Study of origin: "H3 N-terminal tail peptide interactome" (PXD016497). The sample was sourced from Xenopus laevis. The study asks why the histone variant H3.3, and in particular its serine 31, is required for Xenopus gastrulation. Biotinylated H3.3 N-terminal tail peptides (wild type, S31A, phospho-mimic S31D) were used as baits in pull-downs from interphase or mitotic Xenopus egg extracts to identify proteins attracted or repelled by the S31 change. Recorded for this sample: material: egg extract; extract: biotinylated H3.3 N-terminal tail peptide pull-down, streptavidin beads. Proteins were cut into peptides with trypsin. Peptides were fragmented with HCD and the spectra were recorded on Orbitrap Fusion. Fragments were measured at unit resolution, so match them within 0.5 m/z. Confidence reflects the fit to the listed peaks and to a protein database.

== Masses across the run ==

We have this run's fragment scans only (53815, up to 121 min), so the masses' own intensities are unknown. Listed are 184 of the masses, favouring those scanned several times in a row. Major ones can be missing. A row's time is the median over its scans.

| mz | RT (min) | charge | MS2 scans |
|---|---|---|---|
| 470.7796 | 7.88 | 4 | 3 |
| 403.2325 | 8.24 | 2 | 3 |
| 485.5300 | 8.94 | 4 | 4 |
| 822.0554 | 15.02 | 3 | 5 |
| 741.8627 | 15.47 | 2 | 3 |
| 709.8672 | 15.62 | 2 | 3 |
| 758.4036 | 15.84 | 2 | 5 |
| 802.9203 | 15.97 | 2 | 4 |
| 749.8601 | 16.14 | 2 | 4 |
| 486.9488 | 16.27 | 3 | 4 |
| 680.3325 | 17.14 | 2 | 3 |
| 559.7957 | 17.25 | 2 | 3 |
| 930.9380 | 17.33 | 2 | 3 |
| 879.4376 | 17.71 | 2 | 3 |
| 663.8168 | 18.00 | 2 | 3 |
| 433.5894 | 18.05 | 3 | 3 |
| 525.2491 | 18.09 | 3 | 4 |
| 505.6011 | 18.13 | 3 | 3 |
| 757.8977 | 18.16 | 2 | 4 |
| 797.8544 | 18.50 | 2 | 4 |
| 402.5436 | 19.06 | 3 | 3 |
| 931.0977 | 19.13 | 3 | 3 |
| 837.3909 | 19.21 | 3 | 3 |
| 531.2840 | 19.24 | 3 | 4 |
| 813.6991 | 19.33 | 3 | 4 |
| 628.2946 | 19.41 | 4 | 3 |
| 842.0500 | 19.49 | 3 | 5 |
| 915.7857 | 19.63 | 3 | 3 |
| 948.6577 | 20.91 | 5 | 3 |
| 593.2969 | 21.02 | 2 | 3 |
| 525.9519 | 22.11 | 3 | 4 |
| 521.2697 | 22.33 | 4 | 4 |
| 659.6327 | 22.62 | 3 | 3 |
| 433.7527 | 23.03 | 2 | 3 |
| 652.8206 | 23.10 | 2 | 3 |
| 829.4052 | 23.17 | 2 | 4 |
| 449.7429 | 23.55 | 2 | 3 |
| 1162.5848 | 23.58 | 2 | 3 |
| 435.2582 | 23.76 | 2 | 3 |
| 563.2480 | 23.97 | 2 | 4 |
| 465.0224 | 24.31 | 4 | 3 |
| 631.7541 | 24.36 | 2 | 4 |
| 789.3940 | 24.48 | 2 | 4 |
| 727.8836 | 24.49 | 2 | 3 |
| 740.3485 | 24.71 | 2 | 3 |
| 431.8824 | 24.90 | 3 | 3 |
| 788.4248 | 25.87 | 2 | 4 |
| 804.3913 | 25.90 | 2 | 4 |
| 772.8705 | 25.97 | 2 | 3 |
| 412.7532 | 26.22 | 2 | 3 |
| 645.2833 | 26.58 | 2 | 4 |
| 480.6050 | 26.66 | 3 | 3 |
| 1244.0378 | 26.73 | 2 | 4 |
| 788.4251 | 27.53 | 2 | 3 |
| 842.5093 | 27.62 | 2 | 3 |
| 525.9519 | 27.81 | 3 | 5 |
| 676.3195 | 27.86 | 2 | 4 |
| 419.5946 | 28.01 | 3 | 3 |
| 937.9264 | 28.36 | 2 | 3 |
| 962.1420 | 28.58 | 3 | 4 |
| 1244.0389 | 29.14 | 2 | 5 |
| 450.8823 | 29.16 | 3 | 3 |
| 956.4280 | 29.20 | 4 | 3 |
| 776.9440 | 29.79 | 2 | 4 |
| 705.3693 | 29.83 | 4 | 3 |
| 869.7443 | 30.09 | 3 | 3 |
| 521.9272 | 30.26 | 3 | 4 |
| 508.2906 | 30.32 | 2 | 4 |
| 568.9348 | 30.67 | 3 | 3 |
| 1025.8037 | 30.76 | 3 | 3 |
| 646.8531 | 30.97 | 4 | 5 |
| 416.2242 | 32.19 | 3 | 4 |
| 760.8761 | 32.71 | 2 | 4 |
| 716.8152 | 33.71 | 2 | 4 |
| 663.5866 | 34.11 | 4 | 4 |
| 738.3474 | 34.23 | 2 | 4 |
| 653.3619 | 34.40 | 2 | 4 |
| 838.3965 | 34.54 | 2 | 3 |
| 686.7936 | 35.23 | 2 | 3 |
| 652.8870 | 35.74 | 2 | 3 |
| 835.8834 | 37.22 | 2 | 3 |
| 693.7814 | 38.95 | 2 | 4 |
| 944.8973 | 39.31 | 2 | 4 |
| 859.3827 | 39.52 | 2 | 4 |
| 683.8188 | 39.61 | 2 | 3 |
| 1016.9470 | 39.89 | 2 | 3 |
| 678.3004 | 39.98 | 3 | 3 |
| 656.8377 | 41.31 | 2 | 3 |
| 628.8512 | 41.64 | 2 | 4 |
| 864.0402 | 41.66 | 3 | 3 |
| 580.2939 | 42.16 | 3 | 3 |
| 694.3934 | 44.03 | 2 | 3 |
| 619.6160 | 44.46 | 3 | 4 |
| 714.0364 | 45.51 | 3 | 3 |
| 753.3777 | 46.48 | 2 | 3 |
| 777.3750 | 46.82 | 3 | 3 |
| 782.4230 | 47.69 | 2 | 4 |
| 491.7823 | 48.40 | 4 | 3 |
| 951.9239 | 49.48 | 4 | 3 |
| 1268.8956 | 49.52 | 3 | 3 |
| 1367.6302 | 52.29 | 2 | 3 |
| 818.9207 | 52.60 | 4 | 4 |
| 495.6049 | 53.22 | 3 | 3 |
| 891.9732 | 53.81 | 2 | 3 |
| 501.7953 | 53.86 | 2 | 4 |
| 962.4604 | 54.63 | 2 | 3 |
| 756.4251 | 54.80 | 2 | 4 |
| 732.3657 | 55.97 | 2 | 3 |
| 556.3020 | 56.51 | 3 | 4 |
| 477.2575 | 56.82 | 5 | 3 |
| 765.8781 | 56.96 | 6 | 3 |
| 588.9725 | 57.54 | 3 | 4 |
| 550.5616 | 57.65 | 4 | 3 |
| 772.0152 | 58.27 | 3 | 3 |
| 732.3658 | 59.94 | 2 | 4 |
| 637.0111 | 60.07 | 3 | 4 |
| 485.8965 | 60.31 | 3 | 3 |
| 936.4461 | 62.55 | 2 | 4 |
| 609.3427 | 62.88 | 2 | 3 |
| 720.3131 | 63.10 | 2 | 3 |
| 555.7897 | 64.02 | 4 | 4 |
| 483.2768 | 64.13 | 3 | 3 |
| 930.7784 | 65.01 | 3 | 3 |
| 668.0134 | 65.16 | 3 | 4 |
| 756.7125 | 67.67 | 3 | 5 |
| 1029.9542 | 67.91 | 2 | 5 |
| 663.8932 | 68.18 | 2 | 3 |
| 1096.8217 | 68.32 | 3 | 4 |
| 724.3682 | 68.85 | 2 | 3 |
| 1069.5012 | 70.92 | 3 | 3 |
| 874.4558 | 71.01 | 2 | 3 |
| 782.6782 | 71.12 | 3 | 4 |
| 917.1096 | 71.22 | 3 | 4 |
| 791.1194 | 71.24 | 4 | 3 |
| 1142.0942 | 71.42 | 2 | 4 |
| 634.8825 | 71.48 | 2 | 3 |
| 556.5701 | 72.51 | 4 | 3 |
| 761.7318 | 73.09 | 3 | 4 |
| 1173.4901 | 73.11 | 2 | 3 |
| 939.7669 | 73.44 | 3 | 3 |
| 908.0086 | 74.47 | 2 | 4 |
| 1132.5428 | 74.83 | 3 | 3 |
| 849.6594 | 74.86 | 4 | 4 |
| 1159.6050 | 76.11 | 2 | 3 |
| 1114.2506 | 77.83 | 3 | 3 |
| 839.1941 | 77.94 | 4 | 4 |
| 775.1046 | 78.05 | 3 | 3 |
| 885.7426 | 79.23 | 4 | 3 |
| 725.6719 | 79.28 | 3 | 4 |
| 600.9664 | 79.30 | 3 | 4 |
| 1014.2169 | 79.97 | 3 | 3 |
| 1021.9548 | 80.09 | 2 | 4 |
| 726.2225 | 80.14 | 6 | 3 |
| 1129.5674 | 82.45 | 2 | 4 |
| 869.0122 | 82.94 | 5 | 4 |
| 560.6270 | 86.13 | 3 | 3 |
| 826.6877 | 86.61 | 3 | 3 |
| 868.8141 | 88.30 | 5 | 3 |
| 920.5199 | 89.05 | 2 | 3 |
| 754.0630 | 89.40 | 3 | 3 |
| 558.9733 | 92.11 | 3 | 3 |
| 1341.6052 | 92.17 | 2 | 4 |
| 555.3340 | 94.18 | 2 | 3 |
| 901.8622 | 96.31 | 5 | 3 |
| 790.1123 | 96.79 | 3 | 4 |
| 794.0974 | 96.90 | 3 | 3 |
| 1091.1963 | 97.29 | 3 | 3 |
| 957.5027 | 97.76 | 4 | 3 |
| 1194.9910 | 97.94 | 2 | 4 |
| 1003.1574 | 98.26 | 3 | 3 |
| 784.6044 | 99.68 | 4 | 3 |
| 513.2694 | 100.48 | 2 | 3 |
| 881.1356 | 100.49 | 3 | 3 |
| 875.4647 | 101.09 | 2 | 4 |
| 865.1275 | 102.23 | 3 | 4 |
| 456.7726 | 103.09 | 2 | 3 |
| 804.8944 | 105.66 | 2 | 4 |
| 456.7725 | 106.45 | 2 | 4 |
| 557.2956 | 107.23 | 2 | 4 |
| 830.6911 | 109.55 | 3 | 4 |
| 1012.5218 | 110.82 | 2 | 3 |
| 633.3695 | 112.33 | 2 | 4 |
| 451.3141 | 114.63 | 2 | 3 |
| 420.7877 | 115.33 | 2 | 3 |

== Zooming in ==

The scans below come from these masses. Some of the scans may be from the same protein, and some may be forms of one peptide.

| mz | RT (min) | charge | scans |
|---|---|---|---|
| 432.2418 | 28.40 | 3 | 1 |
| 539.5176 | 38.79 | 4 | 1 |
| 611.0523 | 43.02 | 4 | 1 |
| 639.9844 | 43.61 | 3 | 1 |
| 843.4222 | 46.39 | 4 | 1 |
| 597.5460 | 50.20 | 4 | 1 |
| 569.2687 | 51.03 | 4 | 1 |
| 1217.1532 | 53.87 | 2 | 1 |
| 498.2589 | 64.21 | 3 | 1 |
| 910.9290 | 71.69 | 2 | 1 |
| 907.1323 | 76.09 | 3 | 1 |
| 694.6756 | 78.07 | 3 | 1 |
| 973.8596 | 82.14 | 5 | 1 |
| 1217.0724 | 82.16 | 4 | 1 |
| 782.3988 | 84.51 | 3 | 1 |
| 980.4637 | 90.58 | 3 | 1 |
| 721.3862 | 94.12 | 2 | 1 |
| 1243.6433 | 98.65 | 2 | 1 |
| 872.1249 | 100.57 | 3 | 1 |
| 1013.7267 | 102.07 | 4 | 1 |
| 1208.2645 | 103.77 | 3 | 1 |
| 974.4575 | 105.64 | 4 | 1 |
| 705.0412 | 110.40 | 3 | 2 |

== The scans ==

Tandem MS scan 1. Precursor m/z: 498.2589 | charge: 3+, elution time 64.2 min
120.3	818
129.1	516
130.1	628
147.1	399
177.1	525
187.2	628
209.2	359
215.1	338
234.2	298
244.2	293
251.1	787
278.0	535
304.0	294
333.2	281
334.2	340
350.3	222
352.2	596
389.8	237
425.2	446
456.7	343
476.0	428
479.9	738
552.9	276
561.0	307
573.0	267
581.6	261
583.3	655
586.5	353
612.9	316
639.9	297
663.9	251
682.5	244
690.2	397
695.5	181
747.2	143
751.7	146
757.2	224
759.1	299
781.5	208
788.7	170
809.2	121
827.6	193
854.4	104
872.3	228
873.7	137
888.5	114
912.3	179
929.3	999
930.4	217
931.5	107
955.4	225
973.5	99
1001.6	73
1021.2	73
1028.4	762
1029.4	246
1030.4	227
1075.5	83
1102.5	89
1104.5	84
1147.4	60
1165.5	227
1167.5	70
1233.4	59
Marked peaks: 129.1: y_1-H2O, 147.1: y_1, 187.2: a_2, 215.1: b_2, 278.0: y_2, 425.2: y_3, 583.3: y_10++, 639.9: y_11++, 690.2: y_12++, 757.2: y_6, 854.4: y_7-H2O, 872.3: y_7, 912.3: y_8-NH3, 929.3: y_8, 930.4: y_8 iso1, 1028.4: y_9, 1029.4: y_9 iso1, 1147.4: y_10-H2O, 1165.5: y_10
Putative IDs:
#1 LTLHVGDGFQFMK	very strong

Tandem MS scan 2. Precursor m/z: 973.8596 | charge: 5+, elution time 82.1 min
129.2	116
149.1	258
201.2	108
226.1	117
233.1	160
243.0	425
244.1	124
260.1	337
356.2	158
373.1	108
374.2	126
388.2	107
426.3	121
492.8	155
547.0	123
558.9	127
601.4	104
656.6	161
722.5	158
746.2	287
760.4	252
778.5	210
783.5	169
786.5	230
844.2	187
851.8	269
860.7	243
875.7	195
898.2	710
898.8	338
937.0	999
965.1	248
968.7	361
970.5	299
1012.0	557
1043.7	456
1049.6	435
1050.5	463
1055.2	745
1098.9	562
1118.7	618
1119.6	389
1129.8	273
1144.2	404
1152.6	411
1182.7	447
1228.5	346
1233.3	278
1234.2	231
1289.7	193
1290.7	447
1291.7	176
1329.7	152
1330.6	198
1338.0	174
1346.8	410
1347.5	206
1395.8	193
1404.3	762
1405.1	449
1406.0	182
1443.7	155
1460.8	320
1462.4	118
Marked peaks: 243.0: b_2-NH3, 260.1: b_2, 388.2: b_3, 426.3: y_6++, 547.0: y_8++, 722.5: b_12++, 760.4: b_6, 786.5: b_13++, 851.8: b_14++, 860.7: y_20+++, 898.2: y_21+++, 1055.2: y_25+++, 1098.9: y_26+++, 1118.7: y_17++, 1182.7: y_18++, 1228.5: b_10, 1233.3: y_19++, 1329.7: b_11, 1346.8: y_21++, 1404.3: y_22++, 1443.7: b_12, 1460.8: y_23++
Putative IDs:
#1 MQQCLRPEELTNQMNQIDLNTQHEQLEESYQQLVEEYRR selected as M+1	moderate

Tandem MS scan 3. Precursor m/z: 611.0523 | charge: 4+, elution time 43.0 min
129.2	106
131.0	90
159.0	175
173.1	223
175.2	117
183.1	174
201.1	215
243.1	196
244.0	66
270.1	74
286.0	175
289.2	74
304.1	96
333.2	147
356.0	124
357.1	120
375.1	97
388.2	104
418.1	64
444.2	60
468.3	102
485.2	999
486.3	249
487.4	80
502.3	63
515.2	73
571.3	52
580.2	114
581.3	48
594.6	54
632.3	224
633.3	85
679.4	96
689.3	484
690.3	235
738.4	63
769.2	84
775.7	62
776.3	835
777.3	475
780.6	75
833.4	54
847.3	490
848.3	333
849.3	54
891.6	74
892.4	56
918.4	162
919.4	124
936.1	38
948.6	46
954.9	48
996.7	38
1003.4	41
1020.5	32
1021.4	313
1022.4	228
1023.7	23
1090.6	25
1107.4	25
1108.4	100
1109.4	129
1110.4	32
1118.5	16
Marked peaks: 175.2: y_1, 201.1: b_2-H2O, 304.1: y_2, 485.2: b_13+++, 580.2: b_11-H2O++, 632.3: y_5, 633.3: y_5 iso1, 689.3: y_6, 775.7: y_14++, 776.3: y_7, 777.3: y_7 iso1, 892.4: b_9, 1003.4: b_10-H2O, 1021.4: b_10, 1022.4: b_10 iso1, 1118.5: y_11-H2O
Putative IDs:
#1 AFSTENGGQERKFVGGSGQISER	strong

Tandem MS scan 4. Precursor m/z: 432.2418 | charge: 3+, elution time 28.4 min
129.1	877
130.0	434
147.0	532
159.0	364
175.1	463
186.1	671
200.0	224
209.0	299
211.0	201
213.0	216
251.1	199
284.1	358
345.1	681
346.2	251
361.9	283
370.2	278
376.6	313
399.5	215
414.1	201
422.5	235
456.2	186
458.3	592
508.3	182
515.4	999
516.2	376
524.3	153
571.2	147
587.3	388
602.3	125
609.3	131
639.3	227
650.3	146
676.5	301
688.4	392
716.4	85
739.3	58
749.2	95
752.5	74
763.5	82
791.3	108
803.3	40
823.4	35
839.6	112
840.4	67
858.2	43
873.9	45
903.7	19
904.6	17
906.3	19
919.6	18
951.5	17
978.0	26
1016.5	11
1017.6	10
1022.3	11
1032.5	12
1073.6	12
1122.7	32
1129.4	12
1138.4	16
Marked peaks: none made
Putative IDs: unassigned

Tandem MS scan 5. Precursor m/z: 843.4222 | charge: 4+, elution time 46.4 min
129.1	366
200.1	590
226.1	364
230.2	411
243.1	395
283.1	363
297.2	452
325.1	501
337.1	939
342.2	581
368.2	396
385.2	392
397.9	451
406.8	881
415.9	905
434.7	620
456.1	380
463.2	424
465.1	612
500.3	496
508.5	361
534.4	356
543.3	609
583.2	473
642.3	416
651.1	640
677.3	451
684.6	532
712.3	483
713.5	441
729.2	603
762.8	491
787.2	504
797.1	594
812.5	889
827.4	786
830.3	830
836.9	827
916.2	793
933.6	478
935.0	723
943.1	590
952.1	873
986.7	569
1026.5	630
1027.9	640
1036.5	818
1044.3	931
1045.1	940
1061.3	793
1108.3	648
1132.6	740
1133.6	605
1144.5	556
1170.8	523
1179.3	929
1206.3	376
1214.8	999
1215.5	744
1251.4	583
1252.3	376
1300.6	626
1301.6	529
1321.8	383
Marked peaks: 200.1: b_2, 243.1: a_3, 337.1: y_3, 465.1: y_4, 677.3: y_6, 729.2: b_8, 830.3: b_9, 916.2: y_17++, 1036.5: b_22++, 1044.3: y_20++, 1108.3: y_21++, 1132.6: y_10, 1133.6: y_10 iso1, 1179.3: y_23++, 1214.8: y_24++, 1300.6: y_12, 1301.6: y_12 iso1, 1321.8: y_26++
Putative IDs:
#1 QAAASATQTIAAAQNAASSNKNPAAQQQLVQSCK	very strong

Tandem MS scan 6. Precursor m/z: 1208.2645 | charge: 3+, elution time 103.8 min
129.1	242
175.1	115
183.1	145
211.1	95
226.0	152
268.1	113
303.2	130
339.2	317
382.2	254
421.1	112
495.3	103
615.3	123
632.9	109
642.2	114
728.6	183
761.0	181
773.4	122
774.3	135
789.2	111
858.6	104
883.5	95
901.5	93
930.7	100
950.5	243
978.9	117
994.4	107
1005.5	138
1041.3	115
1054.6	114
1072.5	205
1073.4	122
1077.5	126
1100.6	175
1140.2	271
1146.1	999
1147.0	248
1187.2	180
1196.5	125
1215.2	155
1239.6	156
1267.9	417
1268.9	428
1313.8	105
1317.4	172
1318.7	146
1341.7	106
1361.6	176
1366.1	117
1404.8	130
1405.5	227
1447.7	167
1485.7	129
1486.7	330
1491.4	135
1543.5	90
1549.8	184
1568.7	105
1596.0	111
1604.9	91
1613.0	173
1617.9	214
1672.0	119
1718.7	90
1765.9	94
Marked peaks: 175.1: y_1, 268.1: b_3-H2O, 303.2: y_2, 615.3: y_5, 642.2: b_6, 728.6: y_6, 978.9: y_17++, 1041.3: b_21++, 1054.6: y_9-H2O, 1072.5: y_9 or b_11-NH3, 1146.1: b_23-H2O++ or y_32+++, 1239.6: y_22++, 1267.9: y_23++, 1317.4: y_24++, 1447.7: y_27++, 1491.4: y_28++, 1613.0: y_30++, 1672.0: y_14
Putative IDs:
#1 STPIQDSSSSVGSGEFTGVKELDEISQEIAQLQR	strong

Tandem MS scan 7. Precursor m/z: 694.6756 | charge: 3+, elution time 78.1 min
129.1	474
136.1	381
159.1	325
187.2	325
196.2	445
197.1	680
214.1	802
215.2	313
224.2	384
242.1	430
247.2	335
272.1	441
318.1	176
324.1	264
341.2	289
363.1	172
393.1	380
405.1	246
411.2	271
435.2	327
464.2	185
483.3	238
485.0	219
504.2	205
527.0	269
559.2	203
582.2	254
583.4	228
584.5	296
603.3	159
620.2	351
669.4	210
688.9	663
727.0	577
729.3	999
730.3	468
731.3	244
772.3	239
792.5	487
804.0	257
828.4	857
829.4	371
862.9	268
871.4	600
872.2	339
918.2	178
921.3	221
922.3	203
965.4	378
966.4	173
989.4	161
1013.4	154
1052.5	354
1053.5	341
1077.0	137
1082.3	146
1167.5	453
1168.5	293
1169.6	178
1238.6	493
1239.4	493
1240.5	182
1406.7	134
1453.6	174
Marked peaks: 136.1: imm Y, 214.1: a_2, 242.1: b_2, 272.1: y_2, 324.1: b_3-NH3, 341.2: b_3, 411.2: b_4-NH3, 435.2: y_3, 483.3: y_7++, 485.0: y_12+++, 527.0: y_8++, 559.2: b_11++, 582.2: y_4, 584.5: y_9++, 620.2: y_10++, 669.4: y_11++, 688.9: precursor-H2O+++, 727.0: y_12++, 729.3: y_5, 730.3: y_5 iso1, 792.5: y_13++, 828.4: y_6, 829.4: y_6 iso1, 862.9: y_15-NH3++ or y_15-H2O++, 871.4: y_15++, 921.3: y_16++, 965.4: y_7, 966.4: y_7 iso1, 1013.4: b_10-NH3, 1052.5: y_8, 1167.5: y_9, 1168.5: y_9 iso1, 1238.6: y_10
Putative IDs:
#1 QLVSAMDVADSHVFFYPR	very strong

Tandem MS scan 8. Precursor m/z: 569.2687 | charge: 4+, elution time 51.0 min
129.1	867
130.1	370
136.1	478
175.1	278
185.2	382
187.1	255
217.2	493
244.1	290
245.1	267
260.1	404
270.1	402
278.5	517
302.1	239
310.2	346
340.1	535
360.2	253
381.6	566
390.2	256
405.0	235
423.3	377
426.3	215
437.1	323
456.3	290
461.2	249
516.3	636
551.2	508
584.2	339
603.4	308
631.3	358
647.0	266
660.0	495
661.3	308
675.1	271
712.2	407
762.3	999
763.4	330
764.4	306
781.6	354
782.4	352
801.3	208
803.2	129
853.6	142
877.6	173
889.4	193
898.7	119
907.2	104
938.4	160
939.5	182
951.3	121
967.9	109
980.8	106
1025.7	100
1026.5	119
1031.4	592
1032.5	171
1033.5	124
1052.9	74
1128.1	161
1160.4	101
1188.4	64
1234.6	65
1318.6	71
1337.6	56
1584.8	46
Marked peaks: 129.1: y_1-H2O, 340.1: b_3, 390.2: y_3, 405.0: b_7++, 437.1: b_4, 516.3: y_9++, 584.2: b_5, 631.3: y_11++, 660.0: y_12++, 712.2: b_6, 762.3: y_6, 763.4: y_6 iso1, 781.6: y_14++, 967.9: y_17++, 1025.7: y_18++, 1031.4: y_9, 1032.5: y_9 iso1, 1160.4: y_10, 1318.6: y_12
Putative IDs:
#1 SHDPFQPFGTEPGDPFQSRK	very strong

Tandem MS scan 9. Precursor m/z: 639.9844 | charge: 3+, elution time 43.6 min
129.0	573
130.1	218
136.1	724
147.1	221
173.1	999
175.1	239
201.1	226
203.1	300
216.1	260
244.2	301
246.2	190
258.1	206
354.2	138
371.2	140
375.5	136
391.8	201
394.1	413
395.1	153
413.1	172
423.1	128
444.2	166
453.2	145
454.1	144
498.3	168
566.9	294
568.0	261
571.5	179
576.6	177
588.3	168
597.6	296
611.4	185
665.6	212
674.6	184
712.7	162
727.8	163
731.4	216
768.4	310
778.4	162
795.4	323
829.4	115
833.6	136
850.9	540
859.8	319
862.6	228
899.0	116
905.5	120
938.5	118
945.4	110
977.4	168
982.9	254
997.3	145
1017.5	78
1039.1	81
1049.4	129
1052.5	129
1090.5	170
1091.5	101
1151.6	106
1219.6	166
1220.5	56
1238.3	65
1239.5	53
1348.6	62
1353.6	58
Marked peaks: 173.1: a_2, 175.1: y_1, 201.1: b_2, 571.5: b_5, 674.6: y_11++, 795.4: y_13++, 859.8: y_14++, 862.6: y_7, 977.4: y_8, 1090.5: y_9, 1091.5: y_9 iso1, 1219.6: y_10, 1220.5: y_10 iso1
Putative IDs:
#1 SIKEIQELDQDDESLR	very strong

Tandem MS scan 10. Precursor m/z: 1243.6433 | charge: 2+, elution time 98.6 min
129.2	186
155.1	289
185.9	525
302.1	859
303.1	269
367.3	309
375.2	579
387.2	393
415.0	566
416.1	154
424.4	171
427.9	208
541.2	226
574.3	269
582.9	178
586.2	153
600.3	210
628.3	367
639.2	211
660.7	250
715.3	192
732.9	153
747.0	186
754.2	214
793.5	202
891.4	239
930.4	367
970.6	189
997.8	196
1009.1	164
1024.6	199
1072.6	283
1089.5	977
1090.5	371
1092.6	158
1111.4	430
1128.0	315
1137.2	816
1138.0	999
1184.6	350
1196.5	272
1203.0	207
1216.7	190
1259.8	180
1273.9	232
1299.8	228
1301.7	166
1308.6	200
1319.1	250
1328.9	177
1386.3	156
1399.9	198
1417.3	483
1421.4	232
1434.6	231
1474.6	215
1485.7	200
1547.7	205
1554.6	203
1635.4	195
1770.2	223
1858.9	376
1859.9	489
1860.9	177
Marked peaks: 129.2: y_1-H2O, 185.9: a_2, 375.2: y_3, 574.3: y_5, 600.3: a_6, 628.3: b_6, 891.4: y_8, 930.4: y_17++, 1072.6: y_10-NH3, 1089.5: y_10, 1090.5: y_10 iso1, 1137.2: y_21++, 1858.9: y_17, 1859.9: y_17 iso1
Putative IDs:
#1 NVPGFLPTNDLTQPTGFLAQPMK	strong

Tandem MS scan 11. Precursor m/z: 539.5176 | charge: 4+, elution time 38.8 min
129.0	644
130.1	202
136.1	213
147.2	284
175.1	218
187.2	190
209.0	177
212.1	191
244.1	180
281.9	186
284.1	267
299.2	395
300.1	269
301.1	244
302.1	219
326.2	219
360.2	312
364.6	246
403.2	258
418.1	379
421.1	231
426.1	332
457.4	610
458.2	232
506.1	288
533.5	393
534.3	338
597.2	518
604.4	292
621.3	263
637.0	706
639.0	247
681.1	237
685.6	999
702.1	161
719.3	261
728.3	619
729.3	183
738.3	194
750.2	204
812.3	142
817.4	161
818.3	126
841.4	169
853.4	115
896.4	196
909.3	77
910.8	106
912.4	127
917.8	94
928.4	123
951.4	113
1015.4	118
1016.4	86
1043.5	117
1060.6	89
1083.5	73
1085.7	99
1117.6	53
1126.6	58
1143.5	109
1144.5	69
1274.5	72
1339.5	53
Marked peaks: none made
Putative IDs: not identified

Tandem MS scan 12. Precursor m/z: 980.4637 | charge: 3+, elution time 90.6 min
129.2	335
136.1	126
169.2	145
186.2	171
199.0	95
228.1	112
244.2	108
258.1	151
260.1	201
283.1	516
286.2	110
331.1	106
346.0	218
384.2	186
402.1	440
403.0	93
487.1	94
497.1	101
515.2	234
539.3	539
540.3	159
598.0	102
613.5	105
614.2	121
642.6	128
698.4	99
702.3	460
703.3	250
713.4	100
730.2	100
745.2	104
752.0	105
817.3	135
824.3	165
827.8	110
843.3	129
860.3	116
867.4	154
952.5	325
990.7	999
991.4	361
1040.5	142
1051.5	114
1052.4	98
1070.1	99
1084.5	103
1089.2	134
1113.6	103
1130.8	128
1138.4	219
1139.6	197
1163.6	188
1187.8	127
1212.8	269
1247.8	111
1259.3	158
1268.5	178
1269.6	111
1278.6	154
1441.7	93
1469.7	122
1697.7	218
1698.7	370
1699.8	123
Marked peaks: 136.1: imm Y, 258.1: b_6++, 260.1: b_3, 331.1: b_4, 384.2: b_5-H2O, 402.1: b_5, 403.0: b_5 iso1, 515.2: b_6, 539.3: y_5, 540.3: y_5 iso1, 614.2: b_7, 702.3: y_6, 703.3: y_6 iso1, 817.3: y_7, 827.8: b_17-NH3++ or b_17-H2O++, 860.3: b_9, 990.7: y_18++, 1040.5: y_19++, 1051.5: y_9, 1113.6: b_12, 1212.8: y_22++, 1469.7: y_13 or b_15, 1697.7: y_15
Putative IDs:
#1 SGDAAIVDMVPGKPMCVESFSDYPPLGR selected as M+1	weak

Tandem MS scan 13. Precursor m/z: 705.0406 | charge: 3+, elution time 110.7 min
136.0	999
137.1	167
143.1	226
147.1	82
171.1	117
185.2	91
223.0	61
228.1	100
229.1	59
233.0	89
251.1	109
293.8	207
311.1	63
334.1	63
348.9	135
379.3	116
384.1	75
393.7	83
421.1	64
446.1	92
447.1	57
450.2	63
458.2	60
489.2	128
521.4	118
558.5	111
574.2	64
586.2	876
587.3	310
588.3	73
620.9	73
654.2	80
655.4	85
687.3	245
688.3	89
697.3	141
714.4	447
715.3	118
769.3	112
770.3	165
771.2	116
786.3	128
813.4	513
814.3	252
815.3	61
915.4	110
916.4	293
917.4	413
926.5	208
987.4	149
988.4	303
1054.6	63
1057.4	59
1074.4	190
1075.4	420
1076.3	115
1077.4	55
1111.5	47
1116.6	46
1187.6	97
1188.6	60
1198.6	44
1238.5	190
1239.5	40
Marked peaks: none made
Putative IDs: no reliable match

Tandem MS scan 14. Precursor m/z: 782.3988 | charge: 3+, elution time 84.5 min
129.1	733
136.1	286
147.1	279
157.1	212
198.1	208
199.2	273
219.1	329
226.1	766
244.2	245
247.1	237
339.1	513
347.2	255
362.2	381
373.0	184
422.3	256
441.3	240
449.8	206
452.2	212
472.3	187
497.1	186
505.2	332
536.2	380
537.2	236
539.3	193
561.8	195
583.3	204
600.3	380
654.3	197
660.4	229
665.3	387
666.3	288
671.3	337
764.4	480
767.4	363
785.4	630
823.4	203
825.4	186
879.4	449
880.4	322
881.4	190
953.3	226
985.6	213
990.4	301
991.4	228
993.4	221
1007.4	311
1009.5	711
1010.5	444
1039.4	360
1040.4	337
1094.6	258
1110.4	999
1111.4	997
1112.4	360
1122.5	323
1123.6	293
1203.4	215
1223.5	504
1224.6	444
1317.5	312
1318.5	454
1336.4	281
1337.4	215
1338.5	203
Marked peaks: 129.1: y_1-H2O, 147.1: y_1, 157.1: a_2 or b_3++, 422.3: y_3, 441.3: b_8++, 505.2: b_9++, 536.2: y_4, 539.3: b_5-H2O, 561.8: b_10++, 654.3: b_6-NH3, 665.3: y_5, 671.3: b_6, 764.4: y_6, 767.4: b_7-NH3, 879.4: y_7, 880.4: y_7 iso1, 990.4: y_8-NH3, 991.4: y_8-NH3 iso1, 1007.4: y_8, 1009.5: b_9, 1010.5: b_9 iso1, 1110.4: y_9, 1122.5: b_10, 1223.5: y_10, 1224.6: y_10 iso1
Putative IDs:
#1 ALKDENLPQLLCQDVENFQK	very strong

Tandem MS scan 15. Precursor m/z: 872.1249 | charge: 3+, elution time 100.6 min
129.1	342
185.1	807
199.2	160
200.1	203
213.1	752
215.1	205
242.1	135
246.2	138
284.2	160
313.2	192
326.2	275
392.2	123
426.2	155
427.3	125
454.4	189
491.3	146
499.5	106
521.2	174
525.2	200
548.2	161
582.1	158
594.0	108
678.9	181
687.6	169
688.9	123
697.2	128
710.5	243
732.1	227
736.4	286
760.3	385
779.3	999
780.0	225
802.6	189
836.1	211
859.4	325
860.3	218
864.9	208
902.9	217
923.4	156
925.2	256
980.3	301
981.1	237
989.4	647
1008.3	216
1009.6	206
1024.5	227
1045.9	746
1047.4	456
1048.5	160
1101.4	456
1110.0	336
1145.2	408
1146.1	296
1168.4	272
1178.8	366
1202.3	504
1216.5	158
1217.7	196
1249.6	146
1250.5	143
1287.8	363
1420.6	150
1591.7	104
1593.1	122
Marked peaks: 129.1: y_1-H2O, 185.1: a_2, 213.1: b_2, 246.2: y_2, 326.2: b_3, 491.3: y_4, 525.2: b_5, 710.5: y_12++, 859.4: b_16-H2O++, 925.2: y_16++ or b_17-H2O++, 989.4: y_17++, 1008.3: y_8, 1045.9: y_18++, 1110.0: y_19++, 1145.2: y_20++, 1249.6: y_10, 1250.5: y_10 iso1, 1591.7: y_14
Putative IDs:
#1 VLLAQLQEQGDGLLKEMEQNMVK	very strong

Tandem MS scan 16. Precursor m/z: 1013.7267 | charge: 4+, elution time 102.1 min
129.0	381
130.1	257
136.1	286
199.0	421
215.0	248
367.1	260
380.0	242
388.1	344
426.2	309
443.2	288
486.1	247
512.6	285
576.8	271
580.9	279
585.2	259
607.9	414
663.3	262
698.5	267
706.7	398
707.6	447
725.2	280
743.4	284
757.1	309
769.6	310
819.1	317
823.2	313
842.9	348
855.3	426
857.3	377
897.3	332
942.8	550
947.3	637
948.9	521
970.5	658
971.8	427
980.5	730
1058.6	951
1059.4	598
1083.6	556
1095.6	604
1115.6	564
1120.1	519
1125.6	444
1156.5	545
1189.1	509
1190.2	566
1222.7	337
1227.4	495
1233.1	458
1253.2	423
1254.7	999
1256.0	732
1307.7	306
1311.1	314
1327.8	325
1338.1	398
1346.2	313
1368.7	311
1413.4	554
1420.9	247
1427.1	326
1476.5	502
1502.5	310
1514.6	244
Marked peaks: 129.0: y_1-H2O, 136.1: imm Y, 367.1: y_3, 486.1: b_8++, 585.2: y_5, 607.9: b_10++, 663.3: b_11-H2O++, 725.2: b_6-NH3, 857.3: b_7, 970.5: b_8, 1058.6: y_18++, 1115.6: y_19++, 1156.5: b_29+++, 1189.1: y_20++, 1254.7: y_21++, 1311.1: y_22++, 1476.5: y_25++, 1502.5: y_13
Putative IDs:
#1 LVRFPEDIEDESIMFNPEYSHQIFGDEEVAFGYK selected as M+1	strong

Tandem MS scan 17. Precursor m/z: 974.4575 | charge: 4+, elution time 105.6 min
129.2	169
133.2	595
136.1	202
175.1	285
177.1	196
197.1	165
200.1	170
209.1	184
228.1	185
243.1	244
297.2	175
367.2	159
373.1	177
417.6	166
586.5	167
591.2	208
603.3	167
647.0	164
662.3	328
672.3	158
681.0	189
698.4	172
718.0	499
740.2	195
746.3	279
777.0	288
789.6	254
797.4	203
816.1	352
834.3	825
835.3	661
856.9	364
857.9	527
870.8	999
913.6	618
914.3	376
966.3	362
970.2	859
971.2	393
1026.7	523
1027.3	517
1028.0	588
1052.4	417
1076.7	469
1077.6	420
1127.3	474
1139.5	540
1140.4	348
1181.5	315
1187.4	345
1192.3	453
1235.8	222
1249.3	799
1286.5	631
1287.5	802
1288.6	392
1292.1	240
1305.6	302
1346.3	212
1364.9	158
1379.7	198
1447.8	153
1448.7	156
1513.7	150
Marked peaks: 136.1: imm Y, 175.1: y_1, 177.1: b_4++, 209.1: b_2, 417.6: y_8++, 591.2: y_5, 647.0: b_19+++, 662.3: y_6, 698.4: b_14++, 718.0: b_21+++, 834.3: y_8, 856.9: b_17++, 913.6: b_18++, 1027.3: b_20++, 1052.4: y_10, 1076.7: b_21++, 1127.3: b_22++, 1139.5: y_11, 1140.4: y_11 iso1, 1286.5: y_12, 1513.7: y_14
Putative IDs:
#1 HASGGPPTGRYDQATDTILNVTENIFSSMGDAGEMVR	very strong

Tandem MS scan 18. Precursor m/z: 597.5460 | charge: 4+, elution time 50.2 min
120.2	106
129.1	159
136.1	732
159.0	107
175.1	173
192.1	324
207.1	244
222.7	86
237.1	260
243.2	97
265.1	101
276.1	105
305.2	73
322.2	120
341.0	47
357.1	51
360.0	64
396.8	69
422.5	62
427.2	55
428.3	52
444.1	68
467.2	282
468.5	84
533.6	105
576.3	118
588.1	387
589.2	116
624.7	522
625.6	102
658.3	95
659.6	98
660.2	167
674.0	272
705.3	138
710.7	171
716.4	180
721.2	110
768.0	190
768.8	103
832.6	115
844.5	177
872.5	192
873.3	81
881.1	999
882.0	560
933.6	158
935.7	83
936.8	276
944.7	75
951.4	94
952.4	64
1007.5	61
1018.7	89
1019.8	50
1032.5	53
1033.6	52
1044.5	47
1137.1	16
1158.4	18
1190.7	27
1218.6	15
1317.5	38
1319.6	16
Marked peaks: 120.2: imm F, 136.1: imm Y, 175.1: y_1, 222.7: y_3++, 237.1: a_2, 265.1: b_2, 444.1: y_3, 467.2: y_7++, 588.1: y_14+++, 660.2: y_10++, 768.0: y_12++, 832.6: y_13++, 881.1: y_14++, 933.6: y_7, 1018.7: y_16++, 1044.5: y_8-NH3, 1190.7: y_9
Putative IDs:
#1 YTSFQPETDKEQFLNDLRR	very strong

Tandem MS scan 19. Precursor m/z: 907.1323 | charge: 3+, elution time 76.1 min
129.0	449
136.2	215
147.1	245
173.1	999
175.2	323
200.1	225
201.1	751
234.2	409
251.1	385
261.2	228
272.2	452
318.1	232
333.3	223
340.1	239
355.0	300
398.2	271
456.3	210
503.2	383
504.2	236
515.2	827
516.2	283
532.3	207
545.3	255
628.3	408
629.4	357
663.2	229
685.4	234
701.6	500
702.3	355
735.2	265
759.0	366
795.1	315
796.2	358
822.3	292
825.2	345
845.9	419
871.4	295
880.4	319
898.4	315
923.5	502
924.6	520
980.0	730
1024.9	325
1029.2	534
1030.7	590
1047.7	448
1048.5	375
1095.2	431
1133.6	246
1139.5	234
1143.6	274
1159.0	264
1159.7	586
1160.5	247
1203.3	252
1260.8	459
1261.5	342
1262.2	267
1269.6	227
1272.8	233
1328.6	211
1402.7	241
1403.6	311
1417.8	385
Marked peaks: 147.1: y_1, 173.1: a_2, 201.1: b_2, 234.2: y_2, 272.2: b_3, 333.3: y_3, 503.2: y_5, 532.3: b_5, 663.2: b_6, 685.4: y_7-NH3, 845.9: b_16++, 980.0: y_19++, 1029.2: y_20++, 1030.7: y_10, 1159.0: y_22++, 1403.6: b_13
Putative IDs:
#1 SLAMEMVLSGDRISAQEAQQAGLVSK	very strong

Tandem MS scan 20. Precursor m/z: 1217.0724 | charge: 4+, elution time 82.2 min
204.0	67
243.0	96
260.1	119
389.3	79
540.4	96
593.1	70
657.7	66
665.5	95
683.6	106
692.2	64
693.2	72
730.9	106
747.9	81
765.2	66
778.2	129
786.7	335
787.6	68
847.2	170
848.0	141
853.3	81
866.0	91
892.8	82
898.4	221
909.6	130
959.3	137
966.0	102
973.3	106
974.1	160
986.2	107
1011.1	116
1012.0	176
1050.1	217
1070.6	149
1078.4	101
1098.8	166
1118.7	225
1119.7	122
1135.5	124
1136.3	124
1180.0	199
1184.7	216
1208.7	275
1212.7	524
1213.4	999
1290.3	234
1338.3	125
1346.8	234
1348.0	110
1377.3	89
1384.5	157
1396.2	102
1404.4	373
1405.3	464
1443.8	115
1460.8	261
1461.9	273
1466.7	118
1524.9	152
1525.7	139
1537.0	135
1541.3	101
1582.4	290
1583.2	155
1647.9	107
Marked peaks: 243.0: b_2-NH3, 260.1: b_2, 665.5: b_11++, 692.2: y_10++, 786.7: b_13++, 898.4: y_21+++, 909.6: b_15++, 973.3: b_16++, 1050.1: y_16++, 1118.7: y_17++, 1212.7: precursor-H2O++++, 1213.4: y_29+++, 1290.3: y_20++, 1346.8: y_21++, 1384.5: b_23++, 1404.4: y_22++, 1443.8: b_12, 1460.8: y_23++, 1524.9: y_24++, 1582.4: y_25++, 1647.9: y_26++
Putative IDs:
#1 MQQCLRPEELTNQMN[Deamidated]QIDLNTQHEQLEESYQQLVEEYRR	very weak
#2 MQQCLRPEELTNQMNQIDLNTQHEQLEESYQQLVEEYRR selected as M+1	very weak
#3 MQQCLRPEELTNQMNQ[Deamidated]IDLNTQHEQLEESYQQLVEEYRR	very weak
#4 MQQCLRPEELTNQ[Deamidated]MNQIDLNTQHEQLEESYQQLVEEYRR	very weak

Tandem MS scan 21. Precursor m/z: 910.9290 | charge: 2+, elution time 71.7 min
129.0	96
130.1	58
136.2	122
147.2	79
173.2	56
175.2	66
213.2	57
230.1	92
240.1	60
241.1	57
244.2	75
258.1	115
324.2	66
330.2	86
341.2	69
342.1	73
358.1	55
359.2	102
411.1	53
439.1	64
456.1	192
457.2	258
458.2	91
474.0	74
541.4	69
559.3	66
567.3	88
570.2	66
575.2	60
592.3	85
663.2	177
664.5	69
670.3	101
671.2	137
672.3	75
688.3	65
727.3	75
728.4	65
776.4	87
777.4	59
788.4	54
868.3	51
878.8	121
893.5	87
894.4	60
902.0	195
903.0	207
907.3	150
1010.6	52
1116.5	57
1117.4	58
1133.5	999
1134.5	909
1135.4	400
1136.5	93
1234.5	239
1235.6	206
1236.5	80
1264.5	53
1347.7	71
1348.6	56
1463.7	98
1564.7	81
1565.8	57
Marked peaks: 175.2: y_1, 230.1: a_2, 240.1: b_2-H2O, 258.1: b_2, 341.2: b_3-H2O, 342.1: b_3-NH3, 359.2: b_3, 456.1: b_4-H2O, 457.2: b_4-NH3, 458.2: b_4-NH3 iso1, 474.0: b_4, 559.3: a_5, 567.3: y_10++, 570.2: b_5-NH3, 575.2: y_5-NH3, 592.3: y_5, 663.2: y_6, 670.3: b_6-H2O, 671.2: b_6-NH3, 672.3: b_6-NH3 iso1, 688.3: b_6, 776.4: y_7, 902.0: precursor-H2O++, 907.3: y_8, 1116.5: y_10-NH3, 1133.5: y_10, 1134.5: y_10 iso1, 1234.5: y_11, 1235.6: y_11 iso1, 1347.7: y_12, 1348.6: y_12 iso1
Putative IDs:
#1 QETDLTPEMIASGSWR	very strong

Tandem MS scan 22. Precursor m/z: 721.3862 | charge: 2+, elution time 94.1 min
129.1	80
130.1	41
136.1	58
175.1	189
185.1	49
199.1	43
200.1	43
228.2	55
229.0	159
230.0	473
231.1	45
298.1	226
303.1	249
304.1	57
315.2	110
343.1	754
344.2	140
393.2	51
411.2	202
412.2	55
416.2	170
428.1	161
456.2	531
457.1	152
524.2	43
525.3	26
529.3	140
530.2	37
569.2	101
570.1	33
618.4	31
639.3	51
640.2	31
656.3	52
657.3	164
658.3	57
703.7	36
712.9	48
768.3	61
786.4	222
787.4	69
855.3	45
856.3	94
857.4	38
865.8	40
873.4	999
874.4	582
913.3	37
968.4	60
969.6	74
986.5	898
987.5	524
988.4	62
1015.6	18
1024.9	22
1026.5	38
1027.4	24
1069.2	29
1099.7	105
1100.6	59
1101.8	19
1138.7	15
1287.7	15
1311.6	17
Marked peaks: 175.1: y_1, 229.0: b_2, 303.1: y_2, 315.2: a_3, 343.1: b_3, 416.2: y_3, 428.1: a_4, 456.2: b_4, 457.1: b_4 iso1, 529.3: y_4, 530.2: y_4 iso1, 569.2: b_5, 570.1: b_5 iso1, 656.3: b_6, 657.3: y_5, 658.3: y_5 iso1, 786.4: y_6, 787.4: y_6 iso1, 856.3: y_7-NH3, 857.4: y_7-NH3 iso1, 873.4: y_7, 874.4: y_7 iso1, 913.3: b_8, 969.6: y_8-NH3, 986.5: y_8, 987.5: y_8 iso1, 1026.5: b_9, 1027.4: b_9 iso1, 1099.7: y_9, 1100.6: y_9 iso1, 1311.6: y_11-NH3
Putative IDs:
#1 [Acetyl]-ADNLLSEQLLQR	very strong

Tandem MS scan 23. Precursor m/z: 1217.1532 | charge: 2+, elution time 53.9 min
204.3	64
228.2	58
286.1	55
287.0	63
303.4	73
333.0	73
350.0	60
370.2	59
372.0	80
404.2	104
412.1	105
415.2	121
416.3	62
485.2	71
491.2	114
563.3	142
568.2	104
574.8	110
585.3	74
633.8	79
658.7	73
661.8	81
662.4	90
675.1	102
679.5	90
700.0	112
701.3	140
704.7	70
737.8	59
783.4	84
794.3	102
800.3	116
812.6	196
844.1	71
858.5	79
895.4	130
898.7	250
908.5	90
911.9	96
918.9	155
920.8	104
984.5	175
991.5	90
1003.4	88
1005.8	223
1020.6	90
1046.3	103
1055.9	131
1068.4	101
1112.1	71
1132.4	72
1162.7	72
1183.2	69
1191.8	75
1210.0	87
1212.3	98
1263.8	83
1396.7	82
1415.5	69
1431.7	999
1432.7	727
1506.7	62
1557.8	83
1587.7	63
Marked peaks: none made
Putative IDs: unknown

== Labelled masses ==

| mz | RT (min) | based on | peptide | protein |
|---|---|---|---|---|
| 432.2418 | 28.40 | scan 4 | unlabelled | - |
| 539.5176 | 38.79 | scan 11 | unlabelled | - |
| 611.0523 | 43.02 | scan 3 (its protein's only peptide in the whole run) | AFSTENGGQERKFVGGSGQISER | Amine oxidase (A0A974DQ92) (rests on one peptide) |
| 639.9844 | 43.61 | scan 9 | SIKEIQELDQDDESLR | arhgdia.L |
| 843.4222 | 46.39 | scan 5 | QAAASATQTIAAAQNAASSNKNPAAQQQLVQSCK | Talin-1 (A0A974GZT7) |
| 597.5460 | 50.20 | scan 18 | YTSFQPETDKEQFLNDLRR | sec24c.S |
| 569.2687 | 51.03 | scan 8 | SHDPFQPFGTEPGDPFQSRK | Eps15R |
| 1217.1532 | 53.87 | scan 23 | unlabelled | - |
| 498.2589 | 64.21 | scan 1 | LTLHVGDGFQFMK | srm.L |
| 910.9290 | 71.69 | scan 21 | QETDLTPEMIASGSWR | farsa-b (or a close relative) |
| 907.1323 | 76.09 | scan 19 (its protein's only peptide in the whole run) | SLAMEMVLSGDRISAQEAQQAGLVSK | echs1.L (rests on one peptide) |
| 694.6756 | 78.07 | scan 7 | QLVSAMDVADSHVFFYPR | sec24c.S |
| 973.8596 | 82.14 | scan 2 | MQQCLRPEELTNQMNQIDLNTQHEQLEESYQQLVEEYRR selected as M+1 (uncertain) | hat1.S, if the peptide is right |
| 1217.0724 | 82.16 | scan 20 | MQQCLRPEELTNQMN[Deamidated]QIDLNTQHEQLEESYQQLVEEYRR (only a guess) | hat1.S, if the peptide is right |
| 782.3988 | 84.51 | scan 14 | ALKDENLPQLLCQDVENFQK | Nucleoporin p58/p45 (A0A974DLX0) |
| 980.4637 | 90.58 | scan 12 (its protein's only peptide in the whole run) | SGDAAIVDMVPGKPMCVESFSDYPPLGR selected as M+1 (only a guess) | Elongation factor 1-alpha (A1L3K0), if the peptide is right (rests on one peptide) |
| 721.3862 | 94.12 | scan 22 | [Acetyl]-ADNLLSEQLLQR | farsa-b |
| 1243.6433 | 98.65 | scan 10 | NVPGFLPTNDLTQPTGFLAQPMK | cnot1.S |
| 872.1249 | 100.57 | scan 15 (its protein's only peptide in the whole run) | VLLAQLQEQGDGLLKEMEQNMVK | Uncharacterized protein (A0A974CWL8) (rests on one peptide) |
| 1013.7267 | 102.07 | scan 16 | LVRFPEDIEDESIMFNPEYSHQIFGDEEVAFGYK selected as M+1 | hat1.S |
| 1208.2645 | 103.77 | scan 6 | STPIQDSSSSVGSGEFTGVKELDEISQEIAQLQR | a variant or close relative of Eps15R |
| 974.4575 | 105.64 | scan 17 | HASGGPPTGRYDQATDTILNVTENIFSSMGDAGEMVR | Talin-1 (A0A974GZT7) |
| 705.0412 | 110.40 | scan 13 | unlabelled | - |

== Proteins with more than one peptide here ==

- Scans 5 and 17: 2 peptides of Talin-1 (XELAEV_18004235mg, A0A974GZT7). These scans cover residues 860-896 and 995-1028 of its 2612 residues.
- Scans 6 and 8: 2 peptides of Eps15R protein (Eps15R, Q6GN96) or of its close relatives.
- Scans 7 and 18: 2 peptides of MGC80413 protein (sec24c.S, Q641I5). These scans cover residues 755-773 and 965-982 of its 1126 residues.
- Scans 21 and 22: 2 peptides of Phenylalanine--tRNA ligase alpha subunit B (farsa-b, Q7SYV0). These scans cover residues 2-13 and 189-204 of its 499 residues. 1 of the peptides could also come from a close relative.